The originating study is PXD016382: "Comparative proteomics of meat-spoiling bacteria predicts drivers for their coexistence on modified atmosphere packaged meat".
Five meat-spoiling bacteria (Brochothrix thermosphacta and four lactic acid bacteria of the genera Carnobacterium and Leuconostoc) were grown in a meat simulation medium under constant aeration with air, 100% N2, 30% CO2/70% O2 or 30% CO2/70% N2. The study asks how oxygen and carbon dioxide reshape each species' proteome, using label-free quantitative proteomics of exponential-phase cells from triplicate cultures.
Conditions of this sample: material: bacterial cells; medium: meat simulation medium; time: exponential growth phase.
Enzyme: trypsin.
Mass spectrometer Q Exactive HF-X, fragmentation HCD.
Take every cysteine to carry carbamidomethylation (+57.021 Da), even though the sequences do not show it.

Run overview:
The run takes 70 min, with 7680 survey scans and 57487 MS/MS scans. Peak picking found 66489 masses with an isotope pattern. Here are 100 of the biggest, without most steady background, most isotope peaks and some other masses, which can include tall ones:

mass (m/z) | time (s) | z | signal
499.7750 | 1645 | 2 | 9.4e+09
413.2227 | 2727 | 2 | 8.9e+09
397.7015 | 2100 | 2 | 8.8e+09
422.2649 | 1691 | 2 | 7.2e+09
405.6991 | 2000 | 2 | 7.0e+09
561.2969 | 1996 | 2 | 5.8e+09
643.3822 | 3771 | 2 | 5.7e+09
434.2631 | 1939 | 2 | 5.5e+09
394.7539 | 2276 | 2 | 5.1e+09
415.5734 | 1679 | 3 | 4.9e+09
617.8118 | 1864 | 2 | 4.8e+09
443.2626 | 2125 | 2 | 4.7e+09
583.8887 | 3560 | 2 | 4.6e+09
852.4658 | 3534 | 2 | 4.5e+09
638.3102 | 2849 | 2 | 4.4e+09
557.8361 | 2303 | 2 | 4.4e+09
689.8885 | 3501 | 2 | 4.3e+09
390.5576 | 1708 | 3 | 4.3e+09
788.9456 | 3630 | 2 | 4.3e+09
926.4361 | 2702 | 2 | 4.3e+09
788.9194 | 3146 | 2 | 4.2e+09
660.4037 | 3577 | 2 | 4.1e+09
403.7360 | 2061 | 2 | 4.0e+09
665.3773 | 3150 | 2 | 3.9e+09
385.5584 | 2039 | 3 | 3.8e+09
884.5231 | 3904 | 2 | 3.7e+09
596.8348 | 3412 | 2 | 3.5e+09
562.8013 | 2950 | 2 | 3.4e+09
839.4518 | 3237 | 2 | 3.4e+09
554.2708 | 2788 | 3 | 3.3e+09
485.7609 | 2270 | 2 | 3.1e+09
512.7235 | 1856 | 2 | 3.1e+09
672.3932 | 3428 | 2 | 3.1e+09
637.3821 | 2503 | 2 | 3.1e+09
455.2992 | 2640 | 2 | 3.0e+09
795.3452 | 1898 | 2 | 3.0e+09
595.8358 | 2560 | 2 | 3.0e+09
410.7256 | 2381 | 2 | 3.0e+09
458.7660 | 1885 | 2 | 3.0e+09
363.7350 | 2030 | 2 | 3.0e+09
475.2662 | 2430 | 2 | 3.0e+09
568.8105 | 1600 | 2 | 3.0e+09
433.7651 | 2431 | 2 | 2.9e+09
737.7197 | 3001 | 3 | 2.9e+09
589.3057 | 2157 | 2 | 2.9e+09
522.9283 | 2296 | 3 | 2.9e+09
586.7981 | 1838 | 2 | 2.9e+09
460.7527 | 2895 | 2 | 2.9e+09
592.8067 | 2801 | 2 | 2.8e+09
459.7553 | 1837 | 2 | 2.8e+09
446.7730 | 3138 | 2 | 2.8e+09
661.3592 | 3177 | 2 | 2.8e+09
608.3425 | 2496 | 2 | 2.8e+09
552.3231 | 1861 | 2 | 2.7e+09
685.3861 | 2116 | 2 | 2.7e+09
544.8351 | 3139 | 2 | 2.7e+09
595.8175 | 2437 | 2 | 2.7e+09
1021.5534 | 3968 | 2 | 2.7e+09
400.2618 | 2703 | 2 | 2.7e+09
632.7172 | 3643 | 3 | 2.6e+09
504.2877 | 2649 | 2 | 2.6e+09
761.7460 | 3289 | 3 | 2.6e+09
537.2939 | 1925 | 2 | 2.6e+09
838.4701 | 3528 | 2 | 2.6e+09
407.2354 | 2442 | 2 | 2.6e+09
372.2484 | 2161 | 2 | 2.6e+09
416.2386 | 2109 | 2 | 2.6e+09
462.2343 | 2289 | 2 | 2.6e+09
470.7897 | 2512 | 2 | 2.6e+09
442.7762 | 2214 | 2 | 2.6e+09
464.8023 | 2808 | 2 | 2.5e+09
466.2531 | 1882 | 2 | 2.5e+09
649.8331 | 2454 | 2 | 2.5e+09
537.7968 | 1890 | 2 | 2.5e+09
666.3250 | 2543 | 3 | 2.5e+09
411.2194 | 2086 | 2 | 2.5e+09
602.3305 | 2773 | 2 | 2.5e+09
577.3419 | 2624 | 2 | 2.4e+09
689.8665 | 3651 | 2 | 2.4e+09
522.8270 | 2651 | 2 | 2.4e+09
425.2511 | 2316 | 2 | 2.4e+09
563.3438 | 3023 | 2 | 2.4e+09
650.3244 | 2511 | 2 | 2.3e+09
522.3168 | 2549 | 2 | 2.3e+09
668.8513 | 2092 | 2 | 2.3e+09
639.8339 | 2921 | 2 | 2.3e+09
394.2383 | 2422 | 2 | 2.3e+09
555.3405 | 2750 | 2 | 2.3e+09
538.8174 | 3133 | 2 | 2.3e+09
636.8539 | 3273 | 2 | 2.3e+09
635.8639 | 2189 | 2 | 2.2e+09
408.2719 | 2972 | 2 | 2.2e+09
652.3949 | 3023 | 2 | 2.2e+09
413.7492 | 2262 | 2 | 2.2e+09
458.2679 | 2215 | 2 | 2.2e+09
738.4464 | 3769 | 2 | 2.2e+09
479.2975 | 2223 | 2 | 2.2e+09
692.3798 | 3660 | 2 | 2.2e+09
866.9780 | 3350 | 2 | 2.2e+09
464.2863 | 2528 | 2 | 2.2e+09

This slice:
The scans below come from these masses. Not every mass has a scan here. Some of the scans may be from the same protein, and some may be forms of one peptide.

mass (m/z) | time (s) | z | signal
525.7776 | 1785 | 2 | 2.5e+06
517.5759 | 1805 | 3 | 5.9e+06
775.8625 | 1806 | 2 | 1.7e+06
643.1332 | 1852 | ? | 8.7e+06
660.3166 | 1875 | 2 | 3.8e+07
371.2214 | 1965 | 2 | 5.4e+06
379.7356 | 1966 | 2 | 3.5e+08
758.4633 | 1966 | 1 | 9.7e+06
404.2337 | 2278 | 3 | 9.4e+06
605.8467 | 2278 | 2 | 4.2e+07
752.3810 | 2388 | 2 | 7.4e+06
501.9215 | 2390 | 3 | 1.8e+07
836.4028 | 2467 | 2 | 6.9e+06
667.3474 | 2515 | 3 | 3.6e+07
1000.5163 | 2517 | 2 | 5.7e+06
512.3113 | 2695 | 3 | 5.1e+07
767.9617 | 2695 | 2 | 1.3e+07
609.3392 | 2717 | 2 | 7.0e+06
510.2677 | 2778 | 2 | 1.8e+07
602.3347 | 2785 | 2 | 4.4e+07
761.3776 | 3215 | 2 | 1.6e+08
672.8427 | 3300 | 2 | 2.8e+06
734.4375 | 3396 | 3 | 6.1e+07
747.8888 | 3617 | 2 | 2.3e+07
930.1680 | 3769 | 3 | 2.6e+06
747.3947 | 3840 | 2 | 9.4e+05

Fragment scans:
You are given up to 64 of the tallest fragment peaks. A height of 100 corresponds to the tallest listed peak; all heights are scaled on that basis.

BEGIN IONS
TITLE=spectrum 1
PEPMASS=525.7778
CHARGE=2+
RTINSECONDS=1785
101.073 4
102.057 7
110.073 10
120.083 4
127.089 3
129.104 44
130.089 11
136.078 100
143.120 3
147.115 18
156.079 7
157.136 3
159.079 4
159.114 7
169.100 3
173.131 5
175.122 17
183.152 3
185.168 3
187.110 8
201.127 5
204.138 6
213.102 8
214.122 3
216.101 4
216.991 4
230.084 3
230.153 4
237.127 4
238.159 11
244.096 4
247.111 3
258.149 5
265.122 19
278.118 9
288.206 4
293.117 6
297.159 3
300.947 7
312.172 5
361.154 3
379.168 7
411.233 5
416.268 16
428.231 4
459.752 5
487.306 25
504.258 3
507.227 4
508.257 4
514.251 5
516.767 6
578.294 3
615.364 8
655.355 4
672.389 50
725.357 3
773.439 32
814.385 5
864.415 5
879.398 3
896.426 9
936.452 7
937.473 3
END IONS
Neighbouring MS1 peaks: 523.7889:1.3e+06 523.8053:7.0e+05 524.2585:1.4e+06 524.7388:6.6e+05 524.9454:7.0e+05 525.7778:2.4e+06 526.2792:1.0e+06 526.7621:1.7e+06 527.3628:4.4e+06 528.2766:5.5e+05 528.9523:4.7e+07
Labelled peaks: 175.122 = y1 +R | 288.206 = y2 +I | 416.268 = y4 +GA | 487.306 = y5 +A | 615.364 = y6 +Q | 672.389 = y7 +G | 773.439 = y8 +T | 278.118 = b3 +GGY | 379.168 = b4 +T | 459.752 = y9-18^2+ | 361.154 = b4-18 | 159.079 = int TG | 237.127 = int YT-28 | 247.111 = int YT-18 | 265.122 = int YT | 101.073 = immonium Q | 136.078 = immonium Y
Likeliest peptide: GGYTGQAGAIR
Chance of being right: 99%

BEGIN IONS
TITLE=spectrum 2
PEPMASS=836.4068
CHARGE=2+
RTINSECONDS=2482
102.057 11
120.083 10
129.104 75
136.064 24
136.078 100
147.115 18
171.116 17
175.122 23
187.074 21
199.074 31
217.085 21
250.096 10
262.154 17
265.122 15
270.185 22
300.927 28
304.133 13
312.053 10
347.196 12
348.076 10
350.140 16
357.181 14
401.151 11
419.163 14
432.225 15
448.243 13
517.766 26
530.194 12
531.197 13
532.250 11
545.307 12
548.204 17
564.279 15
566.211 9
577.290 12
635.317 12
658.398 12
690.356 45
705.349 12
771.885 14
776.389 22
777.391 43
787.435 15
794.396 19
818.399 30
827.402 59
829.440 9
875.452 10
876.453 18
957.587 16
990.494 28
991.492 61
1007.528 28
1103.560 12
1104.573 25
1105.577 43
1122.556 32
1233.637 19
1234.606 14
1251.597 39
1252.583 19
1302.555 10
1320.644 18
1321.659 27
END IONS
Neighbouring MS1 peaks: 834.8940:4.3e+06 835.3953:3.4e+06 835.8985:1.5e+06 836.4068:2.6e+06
Labelled peaks: 175.122 = y1 +R | 432.225 = y4 +AGE | 545.307 = y5 +I | 658.398 = y6 +I | 787.435 = y7 +E | 1007.528 = y9 +GY | 1122.556 = y10 +D | 1251.597 = y11 +E | 690.356 = y12^2+ +K | 771.885 = y13^2+ +Y | 990.494 = y9-17 | 532.250 = b4-18 | 102.057 = a1 | 265.122 = a2 | 827.402 = parent-18^2+ | 350.140 = int GYE | 136.078 = immonium Y
Likeliest peptide: EYKEDGYEIIAGER
Chance of being right: 99%

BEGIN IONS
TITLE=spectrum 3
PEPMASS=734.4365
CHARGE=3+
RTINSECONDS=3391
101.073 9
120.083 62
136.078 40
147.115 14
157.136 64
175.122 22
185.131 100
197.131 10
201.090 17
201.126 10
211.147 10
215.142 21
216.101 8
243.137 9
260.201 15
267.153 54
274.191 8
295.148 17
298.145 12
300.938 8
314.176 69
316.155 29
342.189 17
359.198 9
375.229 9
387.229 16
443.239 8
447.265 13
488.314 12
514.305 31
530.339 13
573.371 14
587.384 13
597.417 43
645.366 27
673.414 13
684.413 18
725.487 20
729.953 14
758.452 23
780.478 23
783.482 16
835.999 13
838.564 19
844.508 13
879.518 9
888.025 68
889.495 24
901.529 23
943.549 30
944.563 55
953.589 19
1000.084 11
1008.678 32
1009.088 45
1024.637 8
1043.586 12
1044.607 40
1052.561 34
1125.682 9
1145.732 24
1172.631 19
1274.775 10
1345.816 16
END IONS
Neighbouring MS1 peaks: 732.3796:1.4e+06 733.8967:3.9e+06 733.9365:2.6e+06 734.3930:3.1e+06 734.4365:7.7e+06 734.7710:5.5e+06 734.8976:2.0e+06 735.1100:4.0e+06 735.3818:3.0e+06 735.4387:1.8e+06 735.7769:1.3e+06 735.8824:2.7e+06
Labelled peaks: 175.122 = y1 +R | 274.191 = y2 +V | 597.417 = y5 +PII | 838.564 = y7 +IQ | 1008.678 = y9 +GL | 1145.732 = y10 +H | 573.371 = y10^2+ | 1274.775 = y11 +E | 1345.816 = y12 +A | 673.414 = y12^2+ | 729.953 = y13^2+ +I | 780.478 = y14^2+ +T | 844.508 = y15^2+ +Q | 888.025 = y16^2+ +S | 944.563 = y17^2+ +L | 1009.088 = y18^2+ +E | 1044.607 = y19^2+ +A | 185.131 = b2 +IA | 314.176 = b3 +E | 835.999 = y15-17^2+ | 879.518 = y16-17^2+ | 1000.084 = y18-18^2+ | 157.136 = a2 | 197.131 = int TI-18 | 201.090 = int AE | 201.126 = int LS | 211.147 = int PI | 215.142 = int TI | 216.101 = int SQ | 243.137 = int EL | 101.073 = immonium Q
Likeliest peptide: IAELSQTIAEHGLIQPIIVR
Chance of being right: 99%
Probably co-isolated: FFEDNNIVLDIK, 2+, precursor 733.89. Ions: 147.115 = y1 | 260.201 = y2 | 295.148 = b2 | 375.229 = y3 | 488.314 = y4 | 587.384 = y5 | 1043.586 = y9 | 1172.631 = y10

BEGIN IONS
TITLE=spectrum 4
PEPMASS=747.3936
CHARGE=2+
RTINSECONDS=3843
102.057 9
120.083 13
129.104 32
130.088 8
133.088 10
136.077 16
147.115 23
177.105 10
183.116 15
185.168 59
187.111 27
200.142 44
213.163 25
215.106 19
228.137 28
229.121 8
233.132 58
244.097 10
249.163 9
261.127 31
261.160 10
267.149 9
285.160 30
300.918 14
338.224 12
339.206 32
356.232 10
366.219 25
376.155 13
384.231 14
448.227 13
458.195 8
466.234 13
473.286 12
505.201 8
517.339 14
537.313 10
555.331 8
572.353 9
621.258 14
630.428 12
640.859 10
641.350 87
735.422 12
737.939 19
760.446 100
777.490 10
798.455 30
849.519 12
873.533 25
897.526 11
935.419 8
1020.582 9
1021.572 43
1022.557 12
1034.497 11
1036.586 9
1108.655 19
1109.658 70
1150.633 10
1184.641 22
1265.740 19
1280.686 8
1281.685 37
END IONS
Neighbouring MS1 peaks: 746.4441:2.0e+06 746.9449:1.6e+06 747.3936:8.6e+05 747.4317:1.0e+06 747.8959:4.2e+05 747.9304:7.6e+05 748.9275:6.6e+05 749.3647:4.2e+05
Labelled peaks: 760.446 = y6 | 873.533 = y7 +I | 1150.633 = y9 +NY | 215.106 = b2 +DV | 458.195 = b4 +EN | 621.258 = b5 +Y | 187.111 = a2 | 102.057 = immonium E | 120.083 = immonium F | 136.077 = immonium Y
Likeliest peptide: DVENYIPFEVLR
Chance of being right: 90%

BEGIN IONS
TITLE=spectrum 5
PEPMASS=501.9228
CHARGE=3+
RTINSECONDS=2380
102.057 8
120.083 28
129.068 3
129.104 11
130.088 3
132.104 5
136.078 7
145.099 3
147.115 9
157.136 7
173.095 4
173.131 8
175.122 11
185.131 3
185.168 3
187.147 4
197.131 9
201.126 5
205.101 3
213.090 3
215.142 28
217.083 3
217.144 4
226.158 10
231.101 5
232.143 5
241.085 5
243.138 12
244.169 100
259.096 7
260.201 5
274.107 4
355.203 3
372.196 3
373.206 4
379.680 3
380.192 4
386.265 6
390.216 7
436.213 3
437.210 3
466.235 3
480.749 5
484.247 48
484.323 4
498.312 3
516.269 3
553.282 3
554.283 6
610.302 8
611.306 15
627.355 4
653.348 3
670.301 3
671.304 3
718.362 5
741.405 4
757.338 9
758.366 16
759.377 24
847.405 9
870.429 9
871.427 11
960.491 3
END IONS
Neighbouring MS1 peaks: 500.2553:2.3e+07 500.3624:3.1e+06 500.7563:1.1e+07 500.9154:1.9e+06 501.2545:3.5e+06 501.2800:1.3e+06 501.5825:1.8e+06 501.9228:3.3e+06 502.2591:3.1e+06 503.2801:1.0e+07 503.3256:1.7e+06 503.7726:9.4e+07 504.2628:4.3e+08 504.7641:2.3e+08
Labelled peaks: 147.115 = y1 +K | 718.362 = y6 | 847.405 = y7 +E | 960.491 = y8 +I | 480.749 = y8^2+ | 516.269 = y9^2+ +A | 259.096 = b2 +EE | 129.104 = y1-18 | 130.088 = y1-17 | 241.085 = b2-18 | 102.057 = a1 | 231.101 = a2 | 136.078 = immonium Y
Likeliest peptide: EELTAIEEAHAYK
Chance of being right: 90%

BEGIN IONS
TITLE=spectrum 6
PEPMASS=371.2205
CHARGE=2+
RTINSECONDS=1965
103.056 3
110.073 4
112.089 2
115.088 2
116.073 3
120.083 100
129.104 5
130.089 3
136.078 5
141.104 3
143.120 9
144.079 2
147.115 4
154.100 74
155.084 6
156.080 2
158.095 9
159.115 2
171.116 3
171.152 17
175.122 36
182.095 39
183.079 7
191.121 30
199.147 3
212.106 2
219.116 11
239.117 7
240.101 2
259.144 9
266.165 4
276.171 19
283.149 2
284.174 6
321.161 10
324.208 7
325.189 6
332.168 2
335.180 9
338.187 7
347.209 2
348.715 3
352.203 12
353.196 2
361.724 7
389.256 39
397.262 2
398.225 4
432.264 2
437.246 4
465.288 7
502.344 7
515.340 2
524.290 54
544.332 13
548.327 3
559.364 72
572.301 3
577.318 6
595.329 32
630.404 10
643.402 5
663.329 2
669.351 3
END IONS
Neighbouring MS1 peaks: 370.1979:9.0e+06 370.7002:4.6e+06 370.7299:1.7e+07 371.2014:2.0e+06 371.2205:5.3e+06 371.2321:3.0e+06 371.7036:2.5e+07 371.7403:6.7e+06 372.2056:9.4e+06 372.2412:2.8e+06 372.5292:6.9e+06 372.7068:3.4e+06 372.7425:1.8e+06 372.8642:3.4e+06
Labelled peaks: 175.122 = y1 +R | 276.171 = y2 +T | 389.256 = y3 +L | 502.344 = y4 +L | 559.364 = y5 +G | 630.404 = y6 +A | 183.079 = b2 +(pyro)-QA | 240.101 = b3 +G | 158.095 = y1-17 | 259.144 = y2-17 | 335.180 = b4-18 | 155.084 = a2 | 212.106 = a3 | 112.089 = immonium R-17
Likeliest peptide: (pyro)-QAGLLTR
Chance of being right: 99%

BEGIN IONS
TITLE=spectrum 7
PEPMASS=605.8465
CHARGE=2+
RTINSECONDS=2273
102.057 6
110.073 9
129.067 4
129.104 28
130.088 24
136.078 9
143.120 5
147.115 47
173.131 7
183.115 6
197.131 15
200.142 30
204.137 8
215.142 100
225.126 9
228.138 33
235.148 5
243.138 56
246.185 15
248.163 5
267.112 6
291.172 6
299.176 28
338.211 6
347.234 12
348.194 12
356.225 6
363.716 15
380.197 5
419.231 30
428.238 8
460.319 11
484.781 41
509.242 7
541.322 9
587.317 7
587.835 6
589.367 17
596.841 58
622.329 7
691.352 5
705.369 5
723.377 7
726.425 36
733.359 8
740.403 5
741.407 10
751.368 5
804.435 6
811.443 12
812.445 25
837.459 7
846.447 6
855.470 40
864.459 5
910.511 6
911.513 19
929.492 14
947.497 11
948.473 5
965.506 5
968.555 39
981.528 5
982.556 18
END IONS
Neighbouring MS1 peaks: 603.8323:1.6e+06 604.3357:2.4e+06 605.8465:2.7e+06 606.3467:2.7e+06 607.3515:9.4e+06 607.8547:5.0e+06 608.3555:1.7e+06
Labelled peaks: 147.115 = y1 +K | 246.185 = y2 +V | 347.234 = y3 +T | 460.319 = y4 +L | 589.367 = y5 +E | 726.425 = y6 +H | 363.716 = y6^2+ | 855.470 = y7 +E | 428.238 = y7^2+ | 968.555 = y8 +I | 484.781 = y8^2+ | 541.322 = y9^2+ +I | 243.138 = b2 +EI | 356.225 = b3 +I | 622.329 = b5 +EH | 751.368 = b6 +E | 864.459 = b7 +L | 965.506 = b8 +T | 129.104 = y1-18 | 130.088 = y1-17 | 837.459 = y7-18 | 419.231 = y7-18^2+ | 225.126 = b2-18 | 338.211 = b3-18 | 733.359 = b6-18 | 846.447 = b7-18 | 947.497 = b8-18 | 102.057 = a1 | 215.142 = a2 | 723.377 = a6 | 596.841 = parent-18^2+ | 267.112 = int EH | 380.197 = int IEH | 509.242 = int IEHE | 110.073 = immonium H
Likeliest peptide: EIIEHELTVK
Chance of being right: 99%

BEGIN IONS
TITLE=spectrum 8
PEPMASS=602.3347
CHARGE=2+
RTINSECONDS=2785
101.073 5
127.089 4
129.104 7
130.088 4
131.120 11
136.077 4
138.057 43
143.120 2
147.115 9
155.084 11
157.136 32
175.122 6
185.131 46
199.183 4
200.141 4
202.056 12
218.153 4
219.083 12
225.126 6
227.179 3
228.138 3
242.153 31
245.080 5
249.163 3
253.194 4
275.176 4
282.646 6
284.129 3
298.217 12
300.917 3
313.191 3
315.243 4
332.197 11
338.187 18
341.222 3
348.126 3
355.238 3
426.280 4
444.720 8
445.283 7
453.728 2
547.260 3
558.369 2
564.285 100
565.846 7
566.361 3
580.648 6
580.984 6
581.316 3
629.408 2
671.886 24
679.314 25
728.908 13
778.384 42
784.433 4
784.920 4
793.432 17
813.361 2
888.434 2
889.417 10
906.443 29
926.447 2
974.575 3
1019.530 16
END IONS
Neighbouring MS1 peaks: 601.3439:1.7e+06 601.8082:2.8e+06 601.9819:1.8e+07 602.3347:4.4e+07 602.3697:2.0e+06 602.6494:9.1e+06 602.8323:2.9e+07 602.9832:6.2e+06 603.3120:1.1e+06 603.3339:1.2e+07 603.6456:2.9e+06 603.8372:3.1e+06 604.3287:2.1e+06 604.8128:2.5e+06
Labelled peaks: 175.122 = y1 +R | 338.187 = y2 +Y | 564.285 = y4 +PE | 679.314 = y5 +D | 778.384 = y6 +V | 906.443 = y7 +Q | 453.728 = y7^2+ | 1019.530 = y8 +L | 185.131 = b2 +AL | 298.217 = b3 +L | 426.280 = b4 +Q | 547.260 = y4-17 | 888.434 = y7-18 | 889.417 = y7-17 | 444.720 = y7-18^2+ | 157.136 = a2 | 199.183 = int LL-28 | 200.141 = int QV-28 | 227.179 = int LL | 228.138 = int QV | 242.153 = int LQ | 341.222 = int LQV | 355.238 = int LLQ | 101.073 = immonium Q | 136.077 = immonium Y
Likeliest peptide: ALLQVDPEYR
Chance of being right: 90%
Probably co-isolated: AM(ox)ENPDRPFTAIIGGAK, 3+, precursor 601.98. Ions: 147.115 = y1 | 218.153 = y2 | 219.083 = b2 | 275.176 = y3 | 332.197 = y4 | 348.126 = b3 | 445.283 = y5 | 558.369 = y6 | 629.408 = y7 | 974.575 = y10

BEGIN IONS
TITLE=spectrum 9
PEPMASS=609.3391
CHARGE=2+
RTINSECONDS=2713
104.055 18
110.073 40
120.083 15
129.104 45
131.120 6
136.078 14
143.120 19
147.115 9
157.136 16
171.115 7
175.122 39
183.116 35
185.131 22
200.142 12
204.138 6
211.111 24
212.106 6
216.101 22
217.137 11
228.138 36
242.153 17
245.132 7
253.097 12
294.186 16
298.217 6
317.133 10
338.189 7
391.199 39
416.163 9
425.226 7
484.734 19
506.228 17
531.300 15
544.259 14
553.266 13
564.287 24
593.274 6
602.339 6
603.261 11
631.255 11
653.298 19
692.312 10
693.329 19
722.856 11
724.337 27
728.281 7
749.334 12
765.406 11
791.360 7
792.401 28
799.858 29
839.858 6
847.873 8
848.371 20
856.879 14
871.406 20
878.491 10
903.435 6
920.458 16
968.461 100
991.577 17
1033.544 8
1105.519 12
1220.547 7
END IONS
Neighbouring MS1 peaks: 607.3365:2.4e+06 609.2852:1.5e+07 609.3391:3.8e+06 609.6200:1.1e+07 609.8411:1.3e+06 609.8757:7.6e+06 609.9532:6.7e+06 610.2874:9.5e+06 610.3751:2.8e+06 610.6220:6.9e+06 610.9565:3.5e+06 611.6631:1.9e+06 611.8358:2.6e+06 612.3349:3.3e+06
Labelled peaks: -
Likeliest peptide: unidentified

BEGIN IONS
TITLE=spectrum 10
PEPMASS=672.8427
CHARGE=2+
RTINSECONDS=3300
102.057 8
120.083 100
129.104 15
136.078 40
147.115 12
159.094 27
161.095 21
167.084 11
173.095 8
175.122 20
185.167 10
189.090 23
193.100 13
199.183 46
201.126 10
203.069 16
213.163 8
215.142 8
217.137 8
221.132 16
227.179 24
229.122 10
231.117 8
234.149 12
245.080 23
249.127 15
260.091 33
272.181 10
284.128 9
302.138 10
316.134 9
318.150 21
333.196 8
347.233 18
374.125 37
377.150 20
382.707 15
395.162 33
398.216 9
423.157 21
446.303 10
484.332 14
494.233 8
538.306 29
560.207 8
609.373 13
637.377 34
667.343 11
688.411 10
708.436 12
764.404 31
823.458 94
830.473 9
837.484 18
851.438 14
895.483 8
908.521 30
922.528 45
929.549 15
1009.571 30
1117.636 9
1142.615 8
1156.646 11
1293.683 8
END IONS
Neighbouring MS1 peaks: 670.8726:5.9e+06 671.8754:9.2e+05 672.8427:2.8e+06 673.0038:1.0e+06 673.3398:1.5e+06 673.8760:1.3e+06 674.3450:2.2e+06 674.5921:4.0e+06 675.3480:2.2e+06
Labelled peaks: 175.122 = y1 +R | 538.306 = y4 +SYI | 637.377 = y5 +V | 823.458 = y6 +W | 922.528 = y7 +V | 1142.615 = y9 +GY | 203.069 = b2 +SD | 260.091 = b3 +G | 423.157 = b4 +Y | 395.162 = a4 | 136.078 = immonium Y | 159.094 = immonium W
Likeliest peptide: SDGYVWVSYIR
Chance of being right: 99%

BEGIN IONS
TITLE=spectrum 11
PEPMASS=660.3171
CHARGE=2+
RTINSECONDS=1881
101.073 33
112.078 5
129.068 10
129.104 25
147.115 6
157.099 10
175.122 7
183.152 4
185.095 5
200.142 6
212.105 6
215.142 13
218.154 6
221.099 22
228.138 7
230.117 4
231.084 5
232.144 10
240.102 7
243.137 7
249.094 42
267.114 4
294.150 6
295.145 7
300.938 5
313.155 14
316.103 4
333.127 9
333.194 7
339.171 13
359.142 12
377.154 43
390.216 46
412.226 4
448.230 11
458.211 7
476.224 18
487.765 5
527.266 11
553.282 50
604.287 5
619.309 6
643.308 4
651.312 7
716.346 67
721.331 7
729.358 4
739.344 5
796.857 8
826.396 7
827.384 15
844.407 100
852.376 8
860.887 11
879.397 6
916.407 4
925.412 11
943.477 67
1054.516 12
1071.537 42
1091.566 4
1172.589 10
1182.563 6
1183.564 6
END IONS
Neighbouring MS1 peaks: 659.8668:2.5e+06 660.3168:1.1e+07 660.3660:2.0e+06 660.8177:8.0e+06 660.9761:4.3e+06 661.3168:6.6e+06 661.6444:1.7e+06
Labelled peaks: 175.122 = y1 +R | 232.144 = y2 +G | 333.194 = y3 +T | 390.216 = y4 +G | 553.282 = y5 +Y | 716.346 = y6 +Y | 844.407 = y7 +Q | 943.477 = y8 +V | 1071.537 = y9 +Q | 1172.589 = y10 +T | 249.094 = b2 +M(ox)T | 377.154 = b3 +Q | 476.224 = b4 +V | 604.287 = b5 +Q | 826.396 = y7-18 | 827.384 = y7-17 | 1054.516 = y9-17 | 527.266 = y9-18^2+ | 185.095 = b2-64 | 231.084 = b2-18 | 313.155 = b3-64 | 359.142 = b3-18 | 412.226 = b4-64 | 458.211 = b4-18 | 221.099 = a2 | 448.230 = a4 | 651.312 = parent-18^2+ | 200.142 = int QV-28 | 212.105 = int TQ-18 | 228.138 = int QV | 230.117 = int TQ | 101.073 = immonium Q
Likeliest peptide: M(ox)TQVQYYGTGR
Chance of being right: 99%

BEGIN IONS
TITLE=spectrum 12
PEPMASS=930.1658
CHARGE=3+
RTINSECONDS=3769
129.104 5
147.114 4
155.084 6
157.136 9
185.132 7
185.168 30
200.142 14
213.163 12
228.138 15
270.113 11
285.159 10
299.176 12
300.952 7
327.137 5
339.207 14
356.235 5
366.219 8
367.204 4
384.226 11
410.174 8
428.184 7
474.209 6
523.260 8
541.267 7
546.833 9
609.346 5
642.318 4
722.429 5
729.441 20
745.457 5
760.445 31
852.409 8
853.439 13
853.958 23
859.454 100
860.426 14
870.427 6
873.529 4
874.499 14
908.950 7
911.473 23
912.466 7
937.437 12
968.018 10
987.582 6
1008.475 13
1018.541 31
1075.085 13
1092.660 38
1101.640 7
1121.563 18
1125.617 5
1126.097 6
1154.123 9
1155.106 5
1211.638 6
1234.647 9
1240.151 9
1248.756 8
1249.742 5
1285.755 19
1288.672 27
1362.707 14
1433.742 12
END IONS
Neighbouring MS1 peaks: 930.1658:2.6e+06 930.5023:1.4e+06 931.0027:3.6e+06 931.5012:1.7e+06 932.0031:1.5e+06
Labelled peaks: 760.445 = y6 | 873.529 = y7 +I | 853.958 = y14^2+ | 911.473 = y15^2+ +N(deam) | 968.018 = y16^2+ +I | 1018.541 = y17^2+ +T | 1075.085 = y18^2+ +I | 1125.617 = y19^2+ +T | 1154.123 = y20^2+ +G | 1211.638 = y21^2+ +D | 1240.151 = y22^2+ +G | 1288.672 = y23^2+ +P | 859.454 = y23^3+ | 213.163 = b2 +LV | 185.168 = a2 | 270.113 = int PGD | 327.137 = int PGDG | 428.184 = int PGDGT | 541.267 = int PGDGTI
Likeliest peptide: LVPGDGTITIN(deam)GRDVENYIPFEVLR
Chance of being right: 90%

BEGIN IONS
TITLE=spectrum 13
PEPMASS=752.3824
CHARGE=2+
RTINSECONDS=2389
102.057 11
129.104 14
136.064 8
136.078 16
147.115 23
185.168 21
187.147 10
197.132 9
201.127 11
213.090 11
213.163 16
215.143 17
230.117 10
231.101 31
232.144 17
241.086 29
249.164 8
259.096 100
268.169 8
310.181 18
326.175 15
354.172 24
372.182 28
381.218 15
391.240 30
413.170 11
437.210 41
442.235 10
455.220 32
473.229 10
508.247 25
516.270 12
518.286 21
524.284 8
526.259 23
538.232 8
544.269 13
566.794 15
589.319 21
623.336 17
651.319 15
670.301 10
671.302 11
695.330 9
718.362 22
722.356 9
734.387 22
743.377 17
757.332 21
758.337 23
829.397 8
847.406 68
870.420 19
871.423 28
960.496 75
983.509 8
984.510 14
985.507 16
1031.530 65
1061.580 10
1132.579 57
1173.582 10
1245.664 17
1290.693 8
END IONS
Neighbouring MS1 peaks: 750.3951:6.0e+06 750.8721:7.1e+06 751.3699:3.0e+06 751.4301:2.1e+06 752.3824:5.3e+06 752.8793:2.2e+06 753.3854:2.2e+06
The same neutral mass as scan 5, in a different charge state and at about the same time. The peaks in common include that scan's b2, y1, y6, y7, y8 and y9^2+.
Labelled peaks: 147.115 = y1 +K | 310.181 = y2 +Y | 381.218 = y3 +A | 589.319 = y5 +AH | 718.362 = y6 +E | 847.406 = y7 +E | 960.496 = y8 +I | 1031.530 = y9 +A | 516.270 = y9^2+ | 1132.579 = y10 +T | 566.794 = y10^2+ | 1245.664 = y11 +L | 623.336 = y11^2+ | 259.096 = b2 +EE | 372.182 = b3 +L | 473.229 = b4 +T | 544.269 = b5 +A | 129.104 = y1-18 | 829.397 = y7-18 | 241.086 = b2-18 | 354.172 = b3-18 | 455.220 = b4-18 | 526.259 = b5-18 | 102.057 = a1 | 231.101 = a2 | 743.377 = parent-18^2+ | 187.147 = int LT-28 | 197.132 = int LT-18 | 215.143 = int LT | 136.078 = immonium Y
Likeliest peptide: EELTAIEEAHAYK
Chance of being right: 99%
Probably co-isolated: LSEGMILSGEHDGR, 2+, precursor 750.87. Ions: 201.127 = b2 | 232.144 = y2 | 670.301 = y6 | 757.332 = y7 | 870.420 = y8 | 983.509 = y9

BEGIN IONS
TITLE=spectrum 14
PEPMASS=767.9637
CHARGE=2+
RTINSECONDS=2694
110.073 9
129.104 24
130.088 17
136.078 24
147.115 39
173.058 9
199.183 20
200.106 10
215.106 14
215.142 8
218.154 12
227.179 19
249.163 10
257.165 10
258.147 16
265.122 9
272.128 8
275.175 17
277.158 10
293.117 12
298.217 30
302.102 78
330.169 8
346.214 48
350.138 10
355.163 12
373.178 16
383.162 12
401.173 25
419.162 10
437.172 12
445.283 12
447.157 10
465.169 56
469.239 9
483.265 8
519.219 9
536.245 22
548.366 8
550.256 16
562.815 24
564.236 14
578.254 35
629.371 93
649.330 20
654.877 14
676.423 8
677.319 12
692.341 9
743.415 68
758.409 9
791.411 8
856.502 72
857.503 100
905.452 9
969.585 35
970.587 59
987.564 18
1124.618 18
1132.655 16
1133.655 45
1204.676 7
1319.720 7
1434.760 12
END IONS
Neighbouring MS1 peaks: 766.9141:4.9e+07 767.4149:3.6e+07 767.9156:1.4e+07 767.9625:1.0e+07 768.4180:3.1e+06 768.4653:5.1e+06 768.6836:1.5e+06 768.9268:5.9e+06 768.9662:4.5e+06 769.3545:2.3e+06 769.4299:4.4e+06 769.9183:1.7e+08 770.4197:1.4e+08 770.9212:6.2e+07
Labelled peaks: 147.115 = y1 +K | 218.154 = y2 +A | 987.564 = y9 | 1124.618 = y10 +H | 562.815 = y10^2+ | 654.877 = y12^2+ +AL | 227.179 = b2 +LI | 298.217 = b3 +A | 548.366 = b5 +LH | 676.423 = b6 +Q | 1204.676 = b11 | 129.104 = y1-18 | 130.088 = y1-17 | 199.183 = a2 | 110.073 = immonium H
Likeliest peptide: LIALHQITQGELAK
Chance of being right: 99%

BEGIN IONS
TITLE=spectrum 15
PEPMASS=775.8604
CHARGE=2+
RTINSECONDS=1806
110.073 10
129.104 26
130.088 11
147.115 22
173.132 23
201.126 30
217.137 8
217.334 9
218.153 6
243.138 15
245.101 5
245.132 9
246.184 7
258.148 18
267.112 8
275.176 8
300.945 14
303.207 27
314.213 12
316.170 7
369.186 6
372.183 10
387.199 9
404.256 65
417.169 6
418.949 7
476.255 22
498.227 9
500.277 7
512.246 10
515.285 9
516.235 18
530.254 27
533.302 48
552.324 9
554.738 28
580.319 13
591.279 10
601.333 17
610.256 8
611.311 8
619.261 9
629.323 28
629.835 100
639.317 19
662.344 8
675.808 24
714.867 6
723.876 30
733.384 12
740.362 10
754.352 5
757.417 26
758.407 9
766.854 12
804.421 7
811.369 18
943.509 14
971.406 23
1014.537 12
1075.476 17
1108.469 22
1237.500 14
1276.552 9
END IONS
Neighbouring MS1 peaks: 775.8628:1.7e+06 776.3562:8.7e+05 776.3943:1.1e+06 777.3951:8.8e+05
Labelled peaks: 147.115 = y1 +K | 275.176 = y2 +Q | 476.255 = y4 +SN | 591.279 = y5 +D | 754.352 = y6 +Y | 811.369 = y7 +G | 971.406 = y8 +C | 1108.469 = y9 +H | 554.738 = y9^2+ | 1237.500 = y10 +E | 619.261 = y10^2+ | 675.808 = y11^2+ +I | 201.126 = b2 +SL | 314.213 = b3 +I | 580.319 = b5 +EH | 740.362 = b6 +C | 1075.476 = b9 +GYD | 1276.552 = b11 +SN | 129.104 = y1-18 | 130.088 = y1-17 | 258.148 = y2-17 | 610.256 = y10-18^2+ | 173.132 = a2 | 552.324 = a5 | 766.854 = parent-18^2+ | 110.073 = immonium H
Likeliest peptide: SLIEHCGYDSNQK
Chance of being right: 99%

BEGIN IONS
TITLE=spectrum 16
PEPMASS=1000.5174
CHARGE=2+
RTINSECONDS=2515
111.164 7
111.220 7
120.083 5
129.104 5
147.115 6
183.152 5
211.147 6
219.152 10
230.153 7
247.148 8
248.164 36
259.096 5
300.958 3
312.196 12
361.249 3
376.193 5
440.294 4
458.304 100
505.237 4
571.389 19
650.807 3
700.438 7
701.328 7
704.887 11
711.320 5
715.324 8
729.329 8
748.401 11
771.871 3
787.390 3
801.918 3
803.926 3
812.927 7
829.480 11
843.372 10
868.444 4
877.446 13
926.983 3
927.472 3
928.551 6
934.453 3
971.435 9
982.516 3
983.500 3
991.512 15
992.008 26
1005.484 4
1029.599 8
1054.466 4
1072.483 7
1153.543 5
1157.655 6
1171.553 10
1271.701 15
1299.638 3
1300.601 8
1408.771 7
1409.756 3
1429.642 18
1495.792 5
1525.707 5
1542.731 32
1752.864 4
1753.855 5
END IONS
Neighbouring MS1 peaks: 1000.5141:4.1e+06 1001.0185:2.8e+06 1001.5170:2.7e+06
Labelled peaks: 147.115 = y1 +K | 248.164 = y2 +T | 361.249 = y3 +I | 458.304 = y4 +P | 571.389 = y5 +L | 700.438 = y6 +E | 829.480 = y7 +E | 928.551 = y8 +V | 1029.599 = y9 +T | 1157.655 = y10 +Q | 1271.701 = y11 +N | 1408.771 = y12 +H | 704.887 = y12^2+ | 1495.792 = y13 +S | 748.401 = y13^2+ | 812.927 = y14^2+ +E | 877.446 = y15^2+ +E | 926.983 = y16^2+ +V | 247.148 = b2 +FV | 376.193 = b3 +E | 505.237 = b4 +E | 729.329 = b6 +SH | 843.372 = b7 +N | 971.435 = b8 +Q | 1072.483 = b9 +T | 1171.553 = b10 +V | 1300.601 = b11 +E | 650.807 = b11^2+ | 1429.642 = b12 +E | 715.324 = b12^2+ | 1542.731 = b13 +L | 771.871 = b13^2+ | 1752.864 = b15 +PI | 927.472 = b16^2+ +T | 129.104 = y1-18 | 230.153 = y2-18 | 440.294 = y4-18 | 803.926 = y14-18^2+ | 868.444 = y15-18^2+ | 711.320 = b6-18 | 1054.466 = b9-18 | 1153.543 = b10-18 | 1525.707 = b13-17 | 219.152 = a2 | 991.512 = parent-18^2+ | 992.008 = parent-17^2+ | 183.152 = int LP-28 | 211.147 = int LP | 259.096 = int EE | 312.196 = int PIT | 120.083 = immonium F | 1753.855 = b15 isotope
Likeliest peptide: FVEESHNQTVEELPITK
Chance of being right: 99%

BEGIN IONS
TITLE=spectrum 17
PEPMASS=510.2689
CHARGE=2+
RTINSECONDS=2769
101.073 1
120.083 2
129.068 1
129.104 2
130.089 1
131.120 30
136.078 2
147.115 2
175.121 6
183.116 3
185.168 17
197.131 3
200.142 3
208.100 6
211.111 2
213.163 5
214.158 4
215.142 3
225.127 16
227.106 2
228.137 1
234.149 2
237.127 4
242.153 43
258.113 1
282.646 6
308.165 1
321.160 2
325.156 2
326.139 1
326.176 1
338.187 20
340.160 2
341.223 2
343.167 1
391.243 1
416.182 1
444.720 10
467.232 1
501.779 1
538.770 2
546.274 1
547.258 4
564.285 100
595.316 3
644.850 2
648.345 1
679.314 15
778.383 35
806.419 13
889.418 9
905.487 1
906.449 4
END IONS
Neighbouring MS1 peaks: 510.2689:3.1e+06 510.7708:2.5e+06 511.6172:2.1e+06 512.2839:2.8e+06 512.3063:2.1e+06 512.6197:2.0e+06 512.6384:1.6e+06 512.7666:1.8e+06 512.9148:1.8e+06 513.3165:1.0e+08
Compared with scan 8, the neutral mass is about 184.13 Da lighter. The peaks in common include that scan's y1, y2, y4, y5, y6 and y7. Shifted by that mass: that scan's b4 to 242.153 (b2 here).
Labelled peaks: 175.121 = y1 +R | 338.187 = y2 +Y | 467.232 = y3 +E | 564.285 = y4 +P | 282.646 = y4^2+ | 679.314 = y5 +D | 340.160 = y5^2+ | 778.383 = y6 +V | 906.449 = y7 +Q | 242.153 = b2 +LQ | 341.223 = b3 +V | 321.160 = y2-17 | 546.274 = y4-18 | 547.258 = y4-17 | 889.418 = y7-17 | 444.720 = y7-18^2+ | 225.127 = b2-17 | 214.158 = a2 | 200.142 = int QV-28 | 227.106 = int PE | 228.137 = int QV | 343.167 = int QVD | 101.073 = immonium Q | 136.078 = immonium Y
Likeliest peptide: LQVDPEYR
Chance of being right: 99%

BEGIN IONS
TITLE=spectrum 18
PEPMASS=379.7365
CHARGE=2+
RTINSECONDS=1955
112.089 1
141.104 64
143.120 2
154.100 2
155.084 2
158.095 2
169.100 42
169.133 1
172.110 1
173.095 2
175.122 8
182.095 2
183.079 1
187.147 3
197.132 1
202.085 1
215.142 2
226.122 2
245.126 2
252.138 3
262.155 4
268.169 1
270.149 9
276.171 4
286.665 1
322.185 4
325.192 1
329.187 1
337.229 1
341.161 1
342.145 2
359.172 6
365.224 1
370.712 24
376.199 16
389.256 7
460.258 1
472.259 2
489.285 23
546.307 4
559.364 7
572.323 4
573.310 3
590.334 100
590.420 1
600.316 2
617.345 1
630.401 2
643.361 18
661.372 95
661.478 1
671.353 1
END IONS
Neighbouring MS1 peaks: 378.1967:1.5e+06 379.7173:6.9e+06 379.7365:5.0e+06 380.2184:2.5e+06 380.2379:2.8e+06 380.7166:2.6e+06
Against scan 6, the neutral mass is about 17.03 Da heavier. The peaks in common include scan 6's y1, y2, y3, y5 and y6.
Labelled peaks: 175.122 = y1 +R | 276.171 = y2 +T | 389.256 = y3 +L | 559.364 = y5 +GL | 630.401 = y6 +A | 158.095 = y1-17 | 182.095 = b2-18 | 183.079 = b2-17 | 172.110 = a2 | 112.089 = immonium R-17
Likeliest peptide: QAGLLTR
Chance of being right: 90%

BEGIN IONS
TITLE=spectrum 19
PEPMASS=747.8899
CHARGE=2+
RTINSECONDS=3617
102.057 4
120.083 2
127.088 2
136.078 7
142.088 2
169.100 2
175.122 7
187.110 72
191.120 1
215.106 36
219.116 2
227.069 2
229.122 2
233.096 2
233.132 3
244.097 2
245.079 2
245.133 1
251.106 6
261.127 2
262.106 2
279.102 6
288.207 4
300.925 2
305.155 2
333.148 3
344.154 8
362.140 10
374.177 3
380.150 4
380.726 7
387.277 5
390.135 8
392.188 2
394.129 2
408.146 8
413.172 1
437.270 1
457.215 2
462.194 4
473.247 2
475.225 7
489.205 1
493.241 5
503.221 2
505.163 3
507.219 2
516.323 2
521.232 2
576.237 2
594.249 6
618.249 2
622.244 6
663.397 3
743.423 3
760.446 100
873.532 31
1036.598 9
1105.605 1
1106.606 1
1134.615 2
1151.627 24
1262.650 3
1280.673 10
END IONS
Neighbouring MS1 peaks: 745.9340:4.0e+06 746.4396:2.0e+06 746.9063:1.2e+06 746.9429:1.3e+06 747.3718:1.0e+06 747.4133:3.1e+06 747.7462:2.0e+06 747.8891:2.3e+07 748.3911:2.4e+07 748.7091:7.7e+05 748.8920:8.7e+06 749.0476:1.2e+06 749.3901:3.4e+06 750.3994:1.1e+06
Relative to scan 4, the neutral mass is about 0.99 Da heavier. Recurring here: scan 4's b2, y6 and y7. Shifted by that mass: that scan's b5 to 622.244, y9 to 1151.627.
Labelled peaks: 175.122 = y1 +R | 288.207 = y2 +L | 387.277 = y3 +V | 516.323 = y4 +E | 663.397 = y5 +F | 760.446 = y6 +P | 380.726 = y6^2+ | 873.532 = y7 +I | 437.270 = y7^2+ | 1036.598 = y8 +Y | 1151.627 = y9 +N(deam) | 1280.673 = y10 +E | 215.106 = b2 +DV | 344.154 = b3 +E | 622.244 = b5 +N(deam)Y | 743.423 = y6-17 | 1262.650 = y10-18 | 187.110 = a2 | 594.249 = a5 | 227.069 = int EN(deam)-18 | 229.122 = int VE | 245.079 = int EN(deam) | 245.133 = int PF | 251.106 = int N(deam)Y-28 | 279.102 = int N(deam)Y | 374.177 = int PFE | 390.135 = int EN(deam)Y-18 | 392.188 = int N(deam)YI | 408.146 = int EN(deam)Y | 473.247 = int PFEV | 507.219 = int VEN(deam)Y | 521.232 = int EN(deam)YI | 102.057 = immonium E | 120.083 = immonium F | 136.078 = immonium Y
Likeliest peptide: DVEN(deam)YIPFEVLR
Chance of being right: 99%

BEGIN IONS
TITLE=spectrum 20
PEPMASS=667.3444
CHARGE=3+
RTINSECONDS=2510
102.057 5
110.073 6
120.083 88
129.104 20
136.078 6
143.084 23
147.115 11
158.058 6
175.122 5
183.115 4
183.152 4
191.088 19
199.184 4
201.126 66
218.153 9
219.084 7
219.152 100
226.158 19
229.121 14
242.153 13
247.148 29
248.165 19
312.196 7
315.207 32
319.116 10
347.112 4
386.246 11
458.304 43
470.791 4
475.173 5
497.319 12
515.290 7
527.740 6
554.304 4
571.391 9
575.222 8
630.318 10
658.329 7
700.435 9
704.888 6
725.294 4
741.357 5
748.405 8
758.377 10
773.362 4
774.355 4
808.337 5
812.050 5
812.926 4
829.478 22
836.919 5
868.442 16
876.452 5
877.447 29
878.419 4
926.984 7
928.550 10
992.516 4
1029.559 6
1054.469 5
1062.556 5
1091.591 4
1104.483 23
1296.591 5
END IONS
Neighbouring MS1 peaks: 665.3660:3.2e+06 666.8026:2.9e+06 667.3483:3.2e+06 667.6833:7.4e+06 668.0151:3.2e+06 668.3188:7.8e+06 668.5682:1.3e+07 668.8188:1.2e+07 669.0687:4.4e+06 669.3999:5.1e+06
The same neutral mass as scan 16, in a different charge state and at about the same time. Shared peaks include scan 16's y6, y7, y8, y12^2+, y13^2+, y14^2+, y15^2+ and y16^2+.
Labelled peaks: 147.115 = y1 +K | 248.165 = y2 +T | 458.304 = y4 +PI | 571.391 = y5 +L | 700.435 = y6 +E | 829.478 = y7 +E | 928.550 = y8 +V | 704.888 = y12^2+ | 748.405 = y13^2+ +S | 812.926 = y14^2+ +E | 877.447 = y15^2+ +E | 926.984 = y16^2+ +V | 247.148 = b2 +FV | 129.104 = y1-18 | 868.442 = y15-18^2+ | 1054.469 = b9-18 | 527.740 = b9-18^2+ | 219.152 = a2 | 183.115 = int TV-18 | 201.126 = int TV | 229.121 = int VE | 312.196 = int PIT | 102.057 = immonium E | 110.073 = immonium H | 120.083 = immonium F
Likeliest peptide: FVEESHNQTVEELPITK
Chance of being right: 99%

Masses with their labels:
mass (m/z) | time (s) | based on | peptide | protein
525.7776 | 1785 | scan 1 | GGYTGQAGAIR | rpsI
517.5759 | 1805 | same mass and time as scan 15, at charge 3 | SLIEHCGYDSNQK | N-acetylmuramoyl-L-alanine amidase (A0A1D2L711)
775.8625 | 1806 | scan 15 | SLIEHCGYDSNQK | N-acetylmuramoyl-L-alanine amidase (A0A1D2L711)
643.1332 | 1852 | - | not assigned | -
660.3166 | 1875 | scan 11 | M(ox)TQVQYYGTGR | rpsI
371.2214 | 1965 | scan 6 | (pyro)-QAGLLTR | rpsI
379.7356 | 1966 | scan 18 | QAGLLTR | rpsI
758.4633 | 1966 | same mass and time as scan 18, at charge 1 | QAGLLTR | rpsI
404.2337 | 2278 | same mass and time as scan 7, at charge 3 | EIIEHELTVK | noc
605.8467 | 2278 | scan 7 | EIIEHELTVK | noc
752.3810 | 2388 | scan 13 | EELTAIEEAHAYK | noc
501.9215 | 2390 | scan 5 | EELTAIEEAHAYK | noc
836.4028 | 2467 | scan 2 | EYKEDGYEIIAGER | noc
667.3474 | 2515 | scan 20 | FVEESHNQTVEELPITK | noc
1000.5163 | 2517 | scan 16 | FVEESHNQTVEELPITK | noc
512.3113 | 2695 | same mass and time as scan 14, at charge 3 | LIALHQITQGELAK | noc
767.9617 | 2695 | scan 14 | LIALHQITQGELAK | noc
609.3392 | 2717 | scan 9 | not assigned | -
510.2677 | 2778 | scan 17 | LQVDPEYR | rpsI
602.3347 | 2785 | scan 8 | ALLQVDPEYR | rpsI
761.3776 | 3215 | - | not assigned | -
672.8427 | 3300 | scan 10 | SDGYVWVSYIR | N-acetylmuramoyl-L-alanine amidase (A0A1D2L711)
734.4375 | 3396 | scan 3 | IAELSQTIAEHGLIQPIIVR | noc
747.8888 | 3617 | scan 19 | DVEN(deam)YIPFEVLR | rpsI
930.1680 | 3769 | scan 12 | LVPGDGTITIN(deam)GRDVENYIPFEVLR | rpsI
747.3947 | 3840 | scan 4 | DVENYIPFEVLR | rpsI

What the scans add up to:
- Scans 1, 4, 6, 8, 11, 12, 17, 18 and 19: 7 peptides of Small ribosomal subunit protein uS9 (rpsI, A0A1D2KUU8). These scans cover residues 1-11, 21-45, 70-80, 86-95 and 100-106 of its 130 residues.
- Scans 2, 3, 5, 7, 13, 14, 16 and 20: 6 peptides of DNA-binding protein Spo0J-like (noc, A0A1D2JYU8). These scans cover residues 22-38, 55-88, 125-137, 139-152 and 205-214 of its 282 residues.
- Scans 10 and 15: 2 peptides of N-acetylmuramoyl-L-alanine amidase (CNY62_01425, A0A1D2L711). These scans cover residues 143-155 and 237-247 of its 270 residues.